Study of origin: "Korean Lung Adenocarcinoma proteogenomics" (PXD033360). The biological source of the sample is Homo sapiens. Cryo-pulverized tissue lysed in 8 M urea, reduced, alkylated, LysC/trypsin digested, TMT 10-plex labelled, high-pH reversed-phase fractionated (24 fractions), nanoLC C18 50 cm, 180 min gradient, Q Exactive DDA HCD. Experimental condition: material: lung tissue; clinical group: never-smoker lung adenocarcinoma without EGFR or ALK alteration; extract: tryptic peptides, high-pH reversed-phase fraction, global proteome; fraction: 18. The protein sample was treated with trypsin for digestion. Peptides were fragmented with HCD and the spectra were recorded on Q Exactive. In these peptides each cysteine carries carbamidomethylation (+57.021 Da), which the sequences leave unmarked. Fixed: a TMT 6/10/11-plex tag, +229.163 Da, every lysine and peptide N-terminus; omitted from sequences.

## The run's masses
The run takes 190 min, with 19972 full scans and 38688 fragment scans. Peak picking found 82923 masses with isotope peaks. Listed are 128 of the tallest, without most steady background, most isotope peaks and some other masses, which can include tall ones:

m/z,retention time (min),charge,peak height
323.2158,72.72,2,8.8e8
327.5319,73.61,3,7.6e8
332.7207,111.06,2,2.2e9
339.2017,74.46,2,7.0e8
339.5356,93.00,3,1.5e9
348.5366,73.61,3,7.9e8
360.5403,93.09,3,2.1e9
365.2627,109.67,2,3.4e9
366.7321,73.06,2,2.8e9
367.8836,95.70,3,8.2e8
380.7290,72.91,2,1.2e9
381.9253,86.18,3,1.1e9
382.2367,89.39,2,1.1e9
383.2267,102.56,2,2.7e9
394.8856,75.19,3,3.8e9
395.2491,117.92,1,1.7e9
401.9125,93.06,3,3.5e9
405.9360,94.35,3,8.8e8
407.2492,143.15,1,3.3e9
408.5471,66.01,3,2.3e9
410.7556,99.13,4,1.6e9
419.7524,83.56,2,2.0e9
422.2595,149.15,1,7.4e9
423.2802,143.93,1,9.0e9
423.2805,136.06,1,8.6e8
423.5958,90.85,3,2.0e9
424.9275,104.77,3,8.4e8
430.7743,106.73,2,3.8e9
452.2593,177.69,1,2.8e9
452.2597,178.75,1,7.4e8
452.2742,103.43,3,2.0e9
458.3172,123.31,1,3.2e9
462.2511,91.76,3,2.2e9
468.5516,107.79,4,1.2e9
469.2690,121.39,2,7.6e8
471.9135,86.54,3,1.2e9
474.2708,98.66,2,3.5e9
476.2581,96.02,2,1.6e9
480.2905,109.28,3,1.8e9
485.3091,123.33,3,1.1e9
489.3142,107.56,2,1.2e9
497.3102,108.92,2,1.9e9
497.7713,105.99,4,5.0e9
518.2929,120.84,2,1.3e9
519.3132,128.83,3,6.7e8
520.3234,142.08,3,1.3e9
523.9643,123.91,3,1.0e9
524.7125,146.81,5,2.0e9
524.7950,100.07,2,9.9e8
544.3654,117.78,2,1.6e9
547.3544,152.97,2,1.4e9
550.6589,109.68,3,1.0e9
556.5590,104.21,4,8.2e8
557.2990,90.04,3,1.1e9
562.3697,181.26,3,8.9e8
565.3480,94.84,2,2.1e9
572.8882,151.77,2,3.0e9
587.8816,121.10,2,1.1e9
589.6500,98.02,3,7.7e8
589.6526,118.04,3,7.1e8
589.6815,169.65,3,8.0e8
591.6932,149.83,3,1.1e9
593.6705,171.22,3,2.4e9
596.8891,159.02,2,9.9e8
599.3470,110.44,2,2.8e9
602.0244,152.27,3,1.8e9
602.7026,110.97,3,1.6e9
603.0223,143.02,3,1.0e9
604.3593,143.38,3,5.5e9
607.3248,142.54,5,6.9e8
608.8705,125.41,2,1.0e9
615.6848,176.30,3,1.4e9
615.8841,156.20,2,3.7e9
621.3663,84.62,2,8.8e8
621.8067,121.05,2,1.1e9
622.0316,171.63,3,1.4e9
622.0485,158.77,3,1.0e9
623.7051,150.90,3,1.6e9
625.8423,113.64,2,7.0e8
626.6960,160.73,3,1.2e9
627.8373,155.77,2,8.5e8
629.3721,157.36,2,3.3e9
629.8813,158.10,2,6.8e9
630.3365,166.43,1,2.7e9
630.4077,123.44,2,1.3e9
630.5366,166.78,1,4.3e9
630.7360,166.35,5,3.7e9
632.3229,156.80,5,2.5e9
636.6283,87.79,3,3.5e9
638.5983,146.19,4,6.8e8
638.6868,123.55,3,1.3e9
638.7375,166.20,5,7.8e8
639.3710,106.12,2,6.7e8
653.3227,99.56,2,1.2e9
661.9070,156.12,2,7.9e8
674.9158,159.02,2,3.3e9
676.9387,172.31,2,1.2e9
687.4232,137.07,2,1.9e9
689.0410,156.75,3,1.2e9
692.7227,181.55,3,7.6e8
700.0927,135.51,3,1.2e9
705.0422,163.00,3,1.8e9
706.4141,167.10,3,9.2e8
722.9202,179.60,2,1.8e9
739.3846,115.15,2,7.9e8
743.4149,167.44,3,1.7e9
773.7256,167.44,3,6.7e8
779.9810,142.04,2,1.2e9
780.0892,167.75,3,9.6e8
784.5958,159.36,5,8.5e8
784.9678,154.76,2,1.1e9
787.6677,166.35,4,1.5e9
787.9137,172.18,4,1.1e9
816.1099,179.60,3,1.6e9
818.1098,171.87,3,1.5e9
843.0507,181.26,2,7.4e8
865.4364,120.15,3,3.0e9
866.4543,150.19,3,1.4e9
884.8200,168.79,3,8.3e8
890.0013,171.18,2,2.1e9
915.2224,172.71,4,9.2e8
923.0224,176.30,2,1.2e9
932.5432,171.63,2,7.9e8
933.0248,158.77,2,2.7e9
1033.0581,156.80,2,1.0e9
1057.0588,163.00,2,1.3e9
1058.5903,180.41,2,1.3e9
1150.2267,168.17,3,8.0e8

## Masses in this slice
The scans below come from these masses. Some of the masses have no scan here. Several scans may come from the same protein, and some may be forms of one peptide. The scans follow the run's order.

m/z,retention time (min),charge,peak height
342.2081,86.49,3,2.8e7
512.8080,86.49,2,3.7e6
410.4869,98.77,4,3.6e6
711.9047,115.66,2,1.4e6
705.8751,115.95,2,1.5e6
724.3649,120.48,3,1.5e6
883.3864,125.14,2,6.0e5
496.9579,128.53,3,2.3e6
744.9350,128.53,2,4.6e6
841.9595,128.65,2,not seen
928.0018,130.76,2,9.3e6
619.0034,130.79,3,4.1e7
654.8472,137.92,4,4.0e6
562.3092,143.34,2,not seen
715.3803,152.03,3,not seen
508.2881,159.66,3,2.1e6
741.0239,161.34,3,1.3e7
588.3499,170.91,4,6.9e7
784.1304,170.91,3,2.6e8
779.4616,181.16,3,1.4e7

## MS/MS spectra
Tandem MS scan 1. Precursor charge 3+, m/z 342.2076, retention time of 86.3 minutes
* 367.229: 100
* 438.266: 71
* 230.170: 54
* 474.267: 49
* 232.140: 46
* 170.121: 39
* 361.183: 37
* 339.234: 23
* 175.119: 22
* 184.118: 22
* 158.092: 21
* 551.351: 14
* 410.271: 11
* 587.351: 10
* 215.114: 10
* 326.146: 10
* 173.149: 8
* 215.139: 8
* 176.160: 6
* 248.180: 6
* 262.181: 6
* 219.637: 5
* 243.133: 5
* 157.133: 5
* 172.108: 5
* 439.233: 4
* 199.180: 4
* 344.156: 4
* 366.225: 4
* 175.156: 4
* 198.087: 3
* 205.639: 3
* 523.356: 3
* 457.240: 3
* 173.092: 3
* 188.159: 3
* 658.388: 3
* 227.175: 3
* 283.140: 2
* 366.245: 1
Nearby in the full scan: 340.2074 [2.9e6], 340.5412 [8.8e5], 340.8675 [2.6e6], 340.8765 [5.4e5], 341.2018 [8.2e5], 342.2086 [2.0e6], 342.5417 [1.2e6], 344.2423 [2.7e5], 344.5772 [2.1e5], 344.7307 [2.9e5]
Possible peptides:
1. HALLEGR (prob. 99%)
Ion assignments: 158.092 = y1-NH3+; 175.119 = y1+; 184.118 = b1++; 199.180 = LL-CO internal; 215.114 = y2-NH3+; 215.139 = LE-CO internal; 219.637 = b2++; 227.175 = LL internal; 230.170 = whole tag; 232.140 = y2+; 243.133 = LE internal; 339.234 = a1+; 344.156 = y3-NH3+; 361.183 = y3+; 367.229 = b1+; 410.271 = a2+; 438.266 = b2+; 457.240 = y4-NH3+; 474.267 = y4+; 523.356 = a3+; 551.351 = b3+; 587.351 = y5+; 658.388 = y6+

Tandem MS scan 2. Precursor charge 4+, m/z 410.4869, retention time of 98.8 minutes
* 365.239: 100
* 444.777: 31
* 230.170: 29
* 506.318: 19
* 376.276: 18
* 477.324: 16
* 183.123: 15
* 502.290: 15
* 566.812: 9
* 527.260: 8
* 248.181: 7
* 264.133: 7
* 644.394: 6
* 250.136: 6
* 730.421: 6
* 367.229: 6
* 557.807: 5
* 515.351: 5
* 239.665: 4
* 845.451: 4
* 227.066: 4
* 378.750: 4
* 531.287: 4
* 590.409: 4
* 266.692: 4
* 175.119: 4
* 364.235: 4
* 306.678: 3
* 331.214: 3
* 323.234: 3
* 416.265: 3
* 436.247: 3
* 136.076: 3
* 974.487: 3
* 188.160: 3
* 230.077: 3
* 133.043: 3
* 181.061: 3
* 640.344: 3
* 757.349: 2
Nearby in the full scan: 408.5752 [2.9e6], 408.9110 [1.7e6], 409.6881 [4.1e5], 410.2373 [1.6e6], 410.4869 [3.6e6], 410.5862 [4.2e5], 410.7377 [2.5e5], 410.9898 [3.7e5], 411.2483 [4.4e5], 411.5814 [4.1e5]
Possible peptides:
1. YLEDGGLERK picked at isotope +1 (prob. 99%)
Ion assignments: 136.076 = Imm-Y; 230.077 = DGG internal; 230.170 = whole tag; 266.692 = y2++; 331.214 = y3++; 365.239 = a1+; 376.276 = y1+; 378.750 = y4-H2O++; 416.265 = y5++; 444.777 = y6++; 502.290 = y7++; 506.318 = b2+; 515.351 = y2-NH3+; 557.807 = y8-H2O++; 566.812 = y8++; 644.394 = y3-NH3+

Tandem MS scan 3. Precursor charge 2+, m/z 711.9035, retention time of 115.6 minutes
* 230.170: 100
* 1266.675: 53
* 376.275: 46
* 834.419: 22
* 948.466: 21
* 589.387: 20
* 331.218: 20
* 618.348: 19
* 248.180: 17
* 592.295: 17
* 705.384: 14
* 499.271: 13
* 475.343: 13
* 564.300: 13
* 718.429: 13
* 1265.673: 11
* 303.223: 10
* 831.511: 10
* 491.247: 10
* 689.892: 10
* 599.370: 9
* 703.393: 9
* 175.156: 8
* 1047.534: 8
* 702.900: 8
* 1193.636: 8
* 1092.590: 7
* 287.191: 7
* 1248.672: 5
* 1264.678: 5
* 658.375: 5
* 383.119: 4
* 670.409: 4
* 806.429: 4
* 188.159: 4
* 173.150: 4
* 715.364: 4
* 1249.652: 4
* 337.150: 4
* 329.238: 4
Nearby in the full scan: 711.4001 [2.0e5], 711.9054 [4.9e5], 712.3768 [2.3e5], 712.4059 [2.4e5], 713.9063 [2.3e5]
Possible peptides:
1. TCTLENVK (prob. 99%)
Ion assignments: 230.170 = whole tag; 303.223 = a1+; 331.218 = b1+; 376.275 = y1+; 475.343 = y2+; 491.247 = b2+; 564.300 = a3+; 589.387 = y3+; 592.295 = b3+; 702.900 = parent-H2O++; 703.393 = parent-NH3++; 705.384 = b4+; 718.429 = y4+; 806.429 = a5+; 831.511 = y5+; 834.419 = b5+; 948.466 = b6+; 1047.534 = b7+; 1092.590 = y7+

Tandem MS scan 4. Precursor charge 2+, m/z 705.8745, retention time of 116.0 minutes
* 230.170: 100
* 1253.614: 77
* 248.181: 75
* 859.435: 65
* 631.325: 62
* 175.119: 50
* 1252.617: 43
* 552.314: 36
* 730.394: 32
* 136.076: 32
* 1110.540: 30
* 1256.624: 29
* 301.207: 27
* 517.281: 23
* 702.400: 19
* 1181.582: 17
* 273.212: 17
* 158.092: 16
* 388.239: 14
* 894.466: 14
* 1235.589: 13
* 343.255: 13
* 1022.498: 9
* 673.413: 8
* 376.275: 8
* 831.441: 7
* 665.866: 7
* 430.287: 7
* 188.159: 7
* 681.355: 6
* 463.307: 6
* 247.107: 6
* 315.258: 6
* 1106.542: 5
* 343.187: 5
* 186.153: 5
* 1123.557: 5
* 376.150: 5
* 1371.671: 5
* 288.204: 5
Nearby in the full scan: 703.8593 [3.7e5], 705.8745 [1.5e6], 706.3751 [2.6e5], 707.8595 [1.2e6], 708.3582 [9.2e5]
Possible peptides:
1. ASENVEYTLR (prob. 99%)
Ion assignments: 136.076 = Imm-Y; 158.092 = y1-NH3+; 175.119 = y1+; 230.170 = whole tag; 273.212 = a1+; 288.204 = y2+; 301.207 = b1+; 388.239 = b2+; 517.281 = b3+; 552.314 = y4+; 631.325 = b4+; 681.355 = y5+; 702.400 = a5+; 730.394 = b5+; 831.441 = a6+; 859.435 = b6+; 894.466 = y7+; 1022.498 = b7+; 1110.540 = y9+; 1123.557 = b8+

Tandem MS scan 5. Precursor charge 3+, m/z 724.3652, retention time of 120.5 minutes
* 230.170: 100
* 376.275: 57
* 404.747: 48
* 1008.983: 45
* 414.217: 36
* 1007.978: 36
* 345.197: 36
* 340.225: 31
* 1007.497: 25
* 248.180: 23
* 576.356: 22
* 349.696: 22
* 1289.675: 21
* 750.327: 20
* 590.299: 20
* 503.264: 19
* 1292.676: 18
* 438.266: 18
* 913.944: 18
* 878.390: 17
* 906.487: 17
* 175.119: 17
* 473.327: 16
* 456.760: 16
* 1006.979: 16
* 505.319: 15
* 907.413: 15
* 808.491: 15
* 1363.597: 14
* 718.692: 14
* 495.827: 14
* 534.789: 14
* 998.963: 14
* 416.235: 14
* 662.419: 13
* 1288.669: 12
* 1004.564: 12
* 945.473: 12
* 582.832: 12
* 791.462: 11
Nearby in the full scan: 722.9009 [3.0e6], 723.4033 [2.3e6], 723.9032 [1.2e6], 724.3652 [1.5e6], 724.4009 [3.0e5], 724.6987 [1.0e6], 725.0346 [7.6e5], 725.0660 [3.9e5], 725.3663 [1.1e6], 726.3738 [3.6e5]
Possible peptides:
1. DASSCQEQLDEFRK (prob. 99%)
Ion assignments: 230.170 = whole tag; 340.225 = y3++; 345.197 = b1+; 376.275 = y1+; 404.747 = y4++; 416.235 = b2+; 503.264 = b3+; 582.832 = y7++; 590.299 = b4+; 662.419 = y3-NH3+; 718.692 = parent-NH3+++; 750.327 = b5+; 791.462 = y4-NH3+; 808.491 = y4+; 878.390 = b6+; 906.487 = y5-NH3+; 913.944 = y13++; 1363.597 = b10+

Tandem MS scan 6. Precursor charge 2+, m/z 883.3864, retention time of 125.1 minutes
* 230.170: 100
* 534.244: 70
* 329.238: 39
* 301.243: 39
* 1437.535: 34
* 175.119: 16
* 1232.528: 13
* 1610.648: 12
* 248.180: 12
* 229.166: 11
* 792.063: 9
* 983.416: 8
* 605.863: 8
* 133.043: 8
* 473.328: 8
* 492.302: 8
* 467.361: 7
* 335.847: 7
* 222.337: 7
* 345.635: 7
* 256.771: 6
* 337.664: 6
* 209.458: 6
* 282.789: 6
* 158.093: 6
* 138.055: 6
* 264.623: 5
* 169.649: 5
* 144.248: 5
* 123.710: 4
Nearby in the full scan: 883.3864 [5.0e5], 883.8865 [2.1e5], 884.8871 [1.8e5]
Possible peptides:
1. VYGTCFCDQACR (prob. 75%)
Ion assignments: 133.043 = Imm-C(cam); 158.093 = y1-NH3+; 175.119 = y1+; 230.170 = whole tag; 301.243 = a1+; 329.238 = b1+; 492.302 = b2+; 534.244 = y4+; 1232.528 = b8+; 1437.535 = y11+

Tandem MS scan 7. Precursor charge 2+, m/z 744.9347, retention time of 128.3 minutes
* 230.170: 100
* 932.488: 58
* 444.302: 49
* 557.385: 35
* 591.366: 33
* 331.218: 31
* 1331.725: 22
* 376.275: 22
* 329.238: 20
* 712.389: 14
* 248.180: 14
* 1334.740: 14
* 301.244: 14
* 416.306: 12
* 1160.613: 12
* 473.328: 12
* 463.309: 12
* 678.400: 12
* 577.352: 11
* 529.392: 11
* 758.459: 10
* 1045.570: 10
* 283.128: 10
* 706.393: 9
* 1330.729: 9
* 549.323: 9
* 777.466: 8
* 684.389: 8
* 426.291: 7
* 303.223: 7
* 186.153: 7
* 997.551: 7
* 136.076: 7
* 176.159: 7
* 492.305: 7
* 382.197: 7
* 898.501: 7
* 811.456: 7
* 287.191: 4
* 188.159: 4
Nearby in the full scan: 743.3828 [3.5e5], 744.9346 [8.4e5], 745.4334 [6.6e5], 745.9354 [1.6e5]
Possible peptides:
1. TLLPEDSQK (prob. 99%)
Ion assignments: 230.170 = whole tag; 303.223 = a1+; 331.218 = b1+; 376.275 = y1+; 416.306 = a2+; 426.291 = b2-H2O+; 444.302 = b2+; 529.392 = a3+; 557.385 = b3+; 591.366 = y3+; 706.393 = y4+; 898.501 = b6+; 932.488 = y6+; 1045.570 = y7+

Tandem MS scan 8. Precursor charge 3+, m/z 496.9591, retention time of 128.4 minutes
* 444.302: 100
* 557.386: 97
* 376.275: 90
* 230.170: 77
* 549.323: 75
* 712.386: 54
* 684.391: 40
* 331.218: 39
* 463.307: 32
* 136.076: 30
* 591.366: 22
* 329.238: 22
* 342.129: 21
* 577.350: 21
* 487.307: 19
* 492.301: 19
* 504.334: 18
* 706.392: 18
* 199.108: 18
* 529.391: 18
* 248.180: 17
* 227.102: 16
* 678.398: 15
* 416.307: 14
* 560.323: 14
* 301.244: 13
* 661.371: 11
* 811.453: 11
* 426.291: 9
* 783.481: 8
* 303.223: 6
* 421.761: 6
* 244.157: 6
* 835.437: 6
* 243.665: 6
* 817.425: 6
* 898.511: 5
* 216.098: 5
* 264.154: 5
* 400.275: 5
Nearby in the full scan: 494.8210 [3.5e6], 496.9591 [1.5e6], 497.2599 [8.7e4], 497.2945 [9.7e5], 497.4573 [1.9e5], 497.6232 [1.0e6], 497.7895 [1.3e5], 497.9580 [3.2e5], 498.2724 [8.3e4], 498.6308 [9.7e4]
Same neutral mass as scan 7, at another charge and at about the same time. Shared peaks include that scan's b1+, b2+, b3+, b6+, y1+, y3+ and y4+.
Possible peptides:
1. TLLPEDSQK (prob. 99%)
Ion assignments: 199.108 = PE-CO internal; 216.098 = SQ internal; 227.102 = PE internal; 230.170 = whole tag; 244.157 = y2-NH3++; 303.223 = a1+; 331.218 = b1+; 342.129 = PED internal; 376.275 = y1+; 416.307 = a2+; 426.291 = b2-H2O+; 444.302 = b2+; 487.307 = y2-NH3+; 504.334 = y2+; 529.391 = a3+; 557.386 = b3+; 591.366 = y3+; 706.392 = y4+; 783.481 = b5+; 817.425 = y5-H2O+; 835.437 = y5+; 898.511 = b6+

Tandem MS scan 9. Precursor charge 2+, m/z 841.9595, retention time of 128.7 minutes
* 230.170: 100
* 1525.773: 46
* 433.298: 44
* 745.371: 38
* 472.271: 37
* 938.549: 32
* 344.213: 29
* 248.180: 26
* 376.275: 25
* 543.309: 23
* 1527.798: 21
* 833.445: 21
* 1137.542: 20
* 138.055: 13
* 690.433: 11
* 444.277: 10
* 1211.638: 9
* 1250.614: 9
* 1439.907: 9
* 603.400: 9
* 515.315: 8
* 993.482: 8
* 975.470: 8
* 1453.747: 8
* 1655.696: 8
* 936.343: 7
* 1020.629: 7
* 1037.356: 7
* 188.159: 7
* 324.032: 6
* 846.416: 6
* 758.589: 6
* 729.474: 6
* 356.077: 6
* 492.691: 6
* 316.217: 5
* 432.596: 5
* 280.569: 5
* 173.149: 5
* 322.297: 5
Possible peptides:
1. NQASDTFSGIGK (prob. 99%)
Ion assignments: 230.170 = whole tag; 316.217 = a1+; 344.213 = b1+; 376.275 = y1+; 433.298 = y2+; 444.277 = a2+; 472.271 = b2+; 515.315 = a3+; 543.309 = b3+; 603.400 = y4+; 690.433 = y5+; 745.371 = b5+; 833.445 = parent-NH3++; 846.416 = b6+; 938.549 = y7+; 975.470 = b7-H2O+; 993.482 = b7+; 1137.542 = b9+; 1211.638 = y10+; 1250.614 = b10+

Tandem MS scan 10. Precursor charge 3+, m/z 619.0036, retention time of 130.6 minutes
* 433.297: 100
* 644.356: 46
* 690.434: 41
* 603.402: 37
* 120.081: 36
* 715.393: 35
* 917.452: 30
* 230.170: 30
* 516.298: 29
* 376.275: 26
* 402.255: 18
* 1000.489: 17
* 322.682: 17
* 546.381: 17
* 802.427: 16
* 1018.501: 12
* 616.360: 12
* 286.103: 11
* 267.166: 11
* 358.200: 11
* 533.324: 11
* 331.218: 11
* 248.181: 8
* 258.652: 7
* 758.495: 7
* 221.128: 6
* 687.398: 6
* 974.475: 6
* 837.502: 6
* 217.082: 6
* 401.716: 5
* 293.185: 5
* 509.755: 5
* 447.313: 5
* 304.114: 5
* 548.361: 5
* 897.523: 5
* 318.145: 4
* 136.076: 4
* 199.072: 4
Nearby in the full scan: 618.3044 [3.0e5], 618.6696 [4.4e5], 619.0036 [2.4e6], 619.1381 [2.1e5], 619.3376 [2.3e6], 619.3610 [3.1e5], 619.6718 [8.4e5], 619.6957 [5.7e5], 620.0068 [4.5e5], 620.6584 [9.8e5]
Against scan 9, this peptide measures about 172.08 Da heavier. Recurring here: scan 9's y1+, y2+, y4+ and y5+. Shifted by that mass: scan 9's b1+ to 516.298 (b3+ here), b2+ to 644.356 (b4+ here), b3+ to 715.393 (b5+ here), b5+ to 917.452 (b7+ here), b6+ to 1018.501 (b8+ here).
Possible peptides:
1. TANQASDTFSGIGK (prob. 99%)
Ion assignments: 120.081 = Imm-F; 199.072 = DT-H2O internal; 217.082 = DT internal; 230.170 = whole tag; 286.103 = SDT-H2O internal; 304.114 = SDT internal; 331.218 = b1+; 376.275 = y1+; 402.255 = b2+; 433.297 = y2+; 516.298 = b3+; 546.381 = y3+; 603.402 = y4+; 616.360 = a4+; 644.356 = b4+; 687.398 = a5+; 690.434 = y5+; 715.393 = b5+; 802.427 = b6+; 837.502 = y6+; 917.452 = b7+; 1000.489 = b8-H2O+; 1018.501 = b8+

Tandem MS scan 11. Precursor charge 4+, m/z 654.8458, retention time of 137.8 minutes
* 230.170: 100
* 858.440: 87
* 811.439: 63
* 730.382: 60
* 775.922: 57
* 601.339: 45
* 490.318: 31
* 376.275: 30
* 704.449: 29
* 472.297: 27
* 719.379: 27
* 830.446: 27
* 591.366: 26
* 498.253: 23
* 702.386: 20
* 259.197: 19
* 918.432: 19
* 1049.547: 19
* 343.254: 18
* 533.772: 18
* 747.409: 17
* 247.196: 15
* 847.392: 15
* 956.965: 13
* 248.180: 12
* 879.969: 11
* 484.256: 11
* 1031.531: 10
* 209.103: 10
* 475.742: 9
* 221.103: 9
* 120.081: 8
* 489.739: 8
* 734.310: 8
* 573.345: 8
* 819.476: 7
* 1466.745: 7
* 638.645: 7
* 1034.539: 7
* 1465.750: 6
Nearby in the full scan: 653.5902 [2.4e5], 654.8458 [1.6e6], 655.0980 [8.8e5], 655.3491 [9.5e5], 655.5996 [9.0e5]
Possible peptides:
1. LEEEQHALFARDEDLTNK (prob. 99%)
Ion assignments: 120.081 = Imm-F; 209.103 = HA internal; 230.170 = whole tag; 343.254 = b1+; 376.275 = y1+; 472.297 = b2+; 489.739 = b6-NH3++; 490.318 = y2+; 498.253 = b6++; 533.772 = b7++; 573.345 = a3+; 591.366 = y3+; 601.339 = b3+; 702.386 = a4+; 704.449 = y4+; 719.379 = y10++; 730.382 = b4+; 775.922 = y11++; 811.439 = y12++; 819.476 = y5+; 830.446 = a5+; 858.440 = b5+; 879.969 = y13++; 956.965 = b14++

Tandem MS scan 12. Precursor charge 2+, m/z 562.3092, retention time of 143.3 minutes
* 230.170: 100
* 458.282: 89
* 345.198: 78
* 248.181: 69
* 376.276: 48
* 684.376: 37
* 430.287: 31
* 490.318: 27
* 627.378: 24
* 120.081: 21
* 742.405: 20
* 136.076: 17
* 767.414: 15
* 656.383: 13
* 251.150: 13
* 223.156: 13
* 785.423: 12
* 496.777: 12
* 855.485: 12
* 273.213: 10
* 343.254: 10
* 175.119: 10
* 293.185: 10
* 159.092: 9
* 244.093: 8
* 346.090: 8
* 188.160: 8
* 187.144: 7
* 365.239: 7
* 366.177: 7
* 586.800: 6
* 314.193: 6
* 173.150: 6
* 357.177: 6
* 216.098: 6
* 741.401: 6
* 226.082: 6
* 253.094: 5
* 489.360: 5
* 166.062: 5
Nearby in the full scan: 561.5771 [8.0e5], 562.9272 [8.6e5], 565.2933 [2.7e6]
Possible peptides: unknown

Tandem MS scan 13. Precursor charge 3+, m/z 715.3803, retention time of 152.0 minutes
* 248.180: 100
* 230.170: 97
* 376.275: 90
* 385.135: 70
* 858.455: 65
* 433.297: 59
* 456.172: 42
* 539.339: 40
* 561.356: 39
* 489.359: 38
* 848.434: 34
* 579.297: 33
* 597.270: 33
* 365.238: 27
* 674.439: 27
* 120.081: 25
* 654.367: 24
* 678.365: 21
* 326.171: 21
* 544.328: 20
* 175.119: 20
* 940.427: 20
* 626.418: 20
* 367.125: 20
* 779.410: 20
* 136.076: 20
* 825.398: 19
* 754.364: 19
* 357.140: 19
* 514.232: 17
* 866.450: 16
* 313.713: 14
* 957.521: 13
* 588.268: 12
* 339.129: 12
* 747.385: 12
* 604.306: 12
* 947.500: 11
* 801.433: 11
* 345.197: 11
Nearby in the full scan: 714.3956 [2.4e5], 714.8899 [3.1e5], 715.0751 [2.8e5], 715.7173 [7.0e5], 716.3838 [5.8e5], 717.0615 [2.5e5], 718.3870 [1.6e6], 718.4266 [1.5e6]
Possible peptides:
1. FM[Oxidation]ETADSTTAAVLQGK (prob. 90%)
Ion assignments: 120.081 = Imm-F; 230.170 = whole tag; 376.275 = y1+; 433.297 = y2+; 544.328 = y3-NH3+; 561.356 = y3+; 674.439 = y4+; 754.364 = b4+; 825.398 = b5+; 940.427 = b6+

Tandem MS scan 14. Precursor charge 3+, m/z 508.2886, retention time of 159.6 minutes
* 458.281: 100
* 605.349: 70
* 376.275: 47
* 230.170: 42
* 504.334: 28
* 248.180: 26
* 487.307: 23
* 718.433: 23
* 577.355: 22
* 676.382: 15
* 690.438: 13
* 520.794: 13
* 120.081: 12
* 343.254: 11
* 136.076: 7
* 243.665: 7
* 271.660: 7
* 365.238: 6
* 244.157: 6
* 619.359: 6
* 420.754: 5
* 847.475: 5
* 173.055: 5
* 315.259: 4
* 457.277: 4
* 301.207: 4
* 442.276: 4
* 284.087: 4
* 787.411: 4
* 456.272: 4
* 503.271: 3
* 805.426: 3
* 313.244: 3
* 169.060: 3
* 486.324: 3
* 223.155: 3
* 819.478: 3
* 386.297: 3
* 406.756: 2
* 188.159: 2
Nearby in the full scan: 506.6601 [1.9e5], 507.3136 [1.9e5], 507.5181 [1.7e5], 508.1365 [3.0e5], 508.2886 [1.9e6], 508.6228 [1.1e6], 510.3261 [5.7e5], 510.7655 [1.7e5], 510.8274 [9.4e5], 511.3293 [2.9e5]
Possible peptides:
1. LDFLEGDQK (prob. 99%)
Ion assignments: 120.081 = Imm-F; 173.055 = GD internal; 230.170 = whole tag; 244.157 = y2-NH3++; 315.259 = a1+; 343.254 = b1+; 376.275 = y1+; 458.281 = b2+; 486.324 = y2-H2O+; 487.307 = y2-NH3+; 504.334 = y2+; 577.355 = a3+; 605.349 = b3+; 619.359 = y3+; 676.382 = y4+; 690.438 = a4+; 718.433 = b4+; 787.411 = y5-H2O+; 805.426 = y5+; 819.478 = a5+; 847.475 = b5+

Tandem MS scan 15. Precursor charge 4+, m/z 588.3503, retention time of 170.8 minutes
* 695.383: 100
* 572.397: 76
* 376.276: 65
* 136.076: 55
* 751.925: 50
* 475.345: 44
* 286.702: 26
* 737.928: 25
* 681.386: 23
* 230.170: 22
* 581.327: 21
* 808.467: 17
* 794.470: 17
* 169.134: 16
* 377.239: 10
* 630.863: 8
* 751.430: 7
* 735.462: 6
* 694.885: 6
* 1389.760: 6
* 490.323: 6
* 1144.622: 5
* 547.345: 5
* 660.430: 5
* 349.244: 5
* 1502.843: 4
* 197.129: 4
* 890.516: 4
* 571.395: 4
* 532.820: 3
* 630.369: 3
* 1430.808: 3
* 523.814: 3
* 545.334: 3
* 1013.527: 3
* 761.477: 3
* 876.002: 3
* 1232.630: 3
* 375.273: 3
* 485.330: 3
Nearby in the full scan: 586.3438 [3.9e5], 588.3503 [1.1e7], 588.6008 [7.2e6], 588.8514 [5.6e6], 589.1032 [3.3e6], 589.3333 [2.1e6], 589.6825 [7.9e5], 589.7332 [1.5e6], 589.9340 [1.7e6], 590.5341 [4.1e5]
Possible peptides:
1. FLGLTERDVELLYPVK (prob. 99%)
Ion assignments: 136.076 = Imm-Y; 169.134 = PV-CO internal; 197.129 = PV internal; 230.170 = whole tag; 286.702 = y3++; 349.244 = a1+; 376.276 = y1+; 377.239 = b1+; 475.345 = y2+; 490.323 = b2+; 523.814 = b7++; 547.345 = b3+; 572.397 = y3+; 581.327 = b8++; 630.863 = b9++; 660.430 = b4+; 695.383 = b10++; 735.462 = y4+; 751.925 = b11++; 761.477 = b5+; 808.467 = b12++; 890.516 = b6+; 1144.622 = b8-NH3+; 1389.760 = b10+; 1502.843 = b11+

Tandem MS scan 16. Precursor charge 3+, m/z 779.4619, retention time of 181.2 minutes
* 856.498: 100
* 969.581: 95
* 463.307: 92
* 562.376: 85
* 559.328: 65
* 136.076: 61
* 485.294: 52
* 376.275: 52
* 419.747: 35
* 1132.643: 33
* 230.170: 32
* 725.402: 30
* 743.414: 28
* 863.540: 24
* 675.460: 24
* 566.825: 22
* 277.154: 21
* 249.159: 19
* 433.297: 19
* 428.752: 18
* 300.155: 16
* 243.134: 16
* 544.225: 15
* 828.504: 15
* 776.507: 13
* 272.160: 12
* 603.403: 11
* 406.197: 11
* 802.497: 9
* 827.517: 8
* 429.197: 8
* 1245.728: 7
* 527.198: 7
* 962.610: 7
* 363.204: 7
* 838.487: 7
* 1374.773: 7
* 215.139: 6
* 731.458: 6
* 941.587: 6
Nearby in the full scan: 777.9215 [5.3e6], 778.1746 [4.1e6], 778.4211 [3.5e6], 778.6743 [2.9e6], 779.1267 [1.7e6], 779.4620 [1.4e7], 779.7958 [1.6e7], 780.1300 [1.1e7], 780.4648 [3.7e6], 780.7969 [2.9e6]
Possible peptides:
1. LTDPSLLYLEVSTLVSK (prob. 99%)
Ion assignments: 136.076 = Imm-Y; 215.139 = TL internal; 230.170 = whole tag; 243.134 = LE internal; 249.159 = LY-CO internal; 277.154 = LY internal; 376.275 = y1+; 406.197 = YLE internal; 463.307 = y2+; 559.328 = b3+; 562.376 = y3+; 675.460 = y4+; 725.402 = b5-H2O+; 743.414 = b5+; 776.507 = y5+; 828.504 = a6+; 838.487 = b6-H2O+; 856.498 = b6+; 863.540 = y6+; 941.587 = a7+; 962.610 = y7+; 969.581 = b7+; 1132.643 = b8+; 1245.728 = b9+; 1374.773 = b10+

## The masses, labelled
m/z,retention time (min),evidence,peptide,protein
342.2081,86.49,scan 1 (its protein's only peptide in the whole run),HALLEGR,LRPAP1 (rests on one peptide)
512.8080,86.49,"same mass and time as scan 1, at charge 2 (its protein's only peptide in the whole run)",HALLEGR,LRPAP1 (rests on one peptide)
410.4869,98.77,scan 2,YLEDGGLERK picked at isotope +1,EPHX1
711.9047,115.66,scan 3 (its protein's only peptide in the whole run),TCTLENVK,GFPT2 (rests on one peptide)
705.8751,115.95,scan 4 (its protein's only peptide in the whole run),ASENVEYTLR,SLC2A13 (rests on one peptide)
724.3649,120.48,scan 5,DASSCQEQLDEFRK,MACF1
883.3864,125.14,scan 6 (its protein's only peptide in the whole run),VYGTCFCDQACR (uncertain),"SBSPON, if the peptide is right (rests on one peptide)"
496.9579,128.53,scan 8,TLLPEDSQK,MACF1
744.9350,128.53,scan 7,TLLPEDSQK,MACF1
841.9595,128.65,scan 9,NQASDTFSGIGK,ADIRF
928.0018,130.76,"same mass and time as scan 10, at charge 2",TANQASDTFSGIGK,ADIRF
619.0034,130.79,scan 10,TANQASDTFSGIGK,ADIRF
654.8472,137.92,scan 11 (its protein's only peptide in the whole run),LEEEQHALFARDEDLTNK,IKBIP (rests on one peptide)
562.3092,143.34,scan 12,no label,-
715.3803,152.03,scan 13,FM[Oxidation]ETADSTTAAVLQGK,MACF1
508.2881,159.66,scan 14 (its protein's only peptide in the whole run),LDFLEGDQK,EBNA1BP2 (rests on one peptide)
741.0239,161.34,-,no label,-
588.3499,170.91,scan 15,FLGLTERDVELLYPVK,EPHX1
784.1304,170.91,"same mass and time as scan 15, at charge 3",FLGLTERDVELLYPVK,EPHX1
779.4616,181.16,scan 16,LTDPSLLYLEVSTLVSK,EXOC3

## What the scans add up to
- Scans 2 and 15: 2 peptides of Epoxide hydrolase 1 (EPHX1, P07099). These scans cover residues 271-286 and 339-348 of its 455 residues.
- Scans 5, 7, 8 and 13: 3 peptides of Microtubule-actin cross-linking factor 1, isoforms 1/2/3/4/5 (MACF1, Q9UPN3). These scans cover residues 4179-4194, 4321-4334 and 6622-6630 of its 7388 residues.
- Scans 9 and 10: 2 peptides of Adipogenesis regulatory factor (ADIRF, Q15847). These scans cover residues 57-70 of its 76 residues.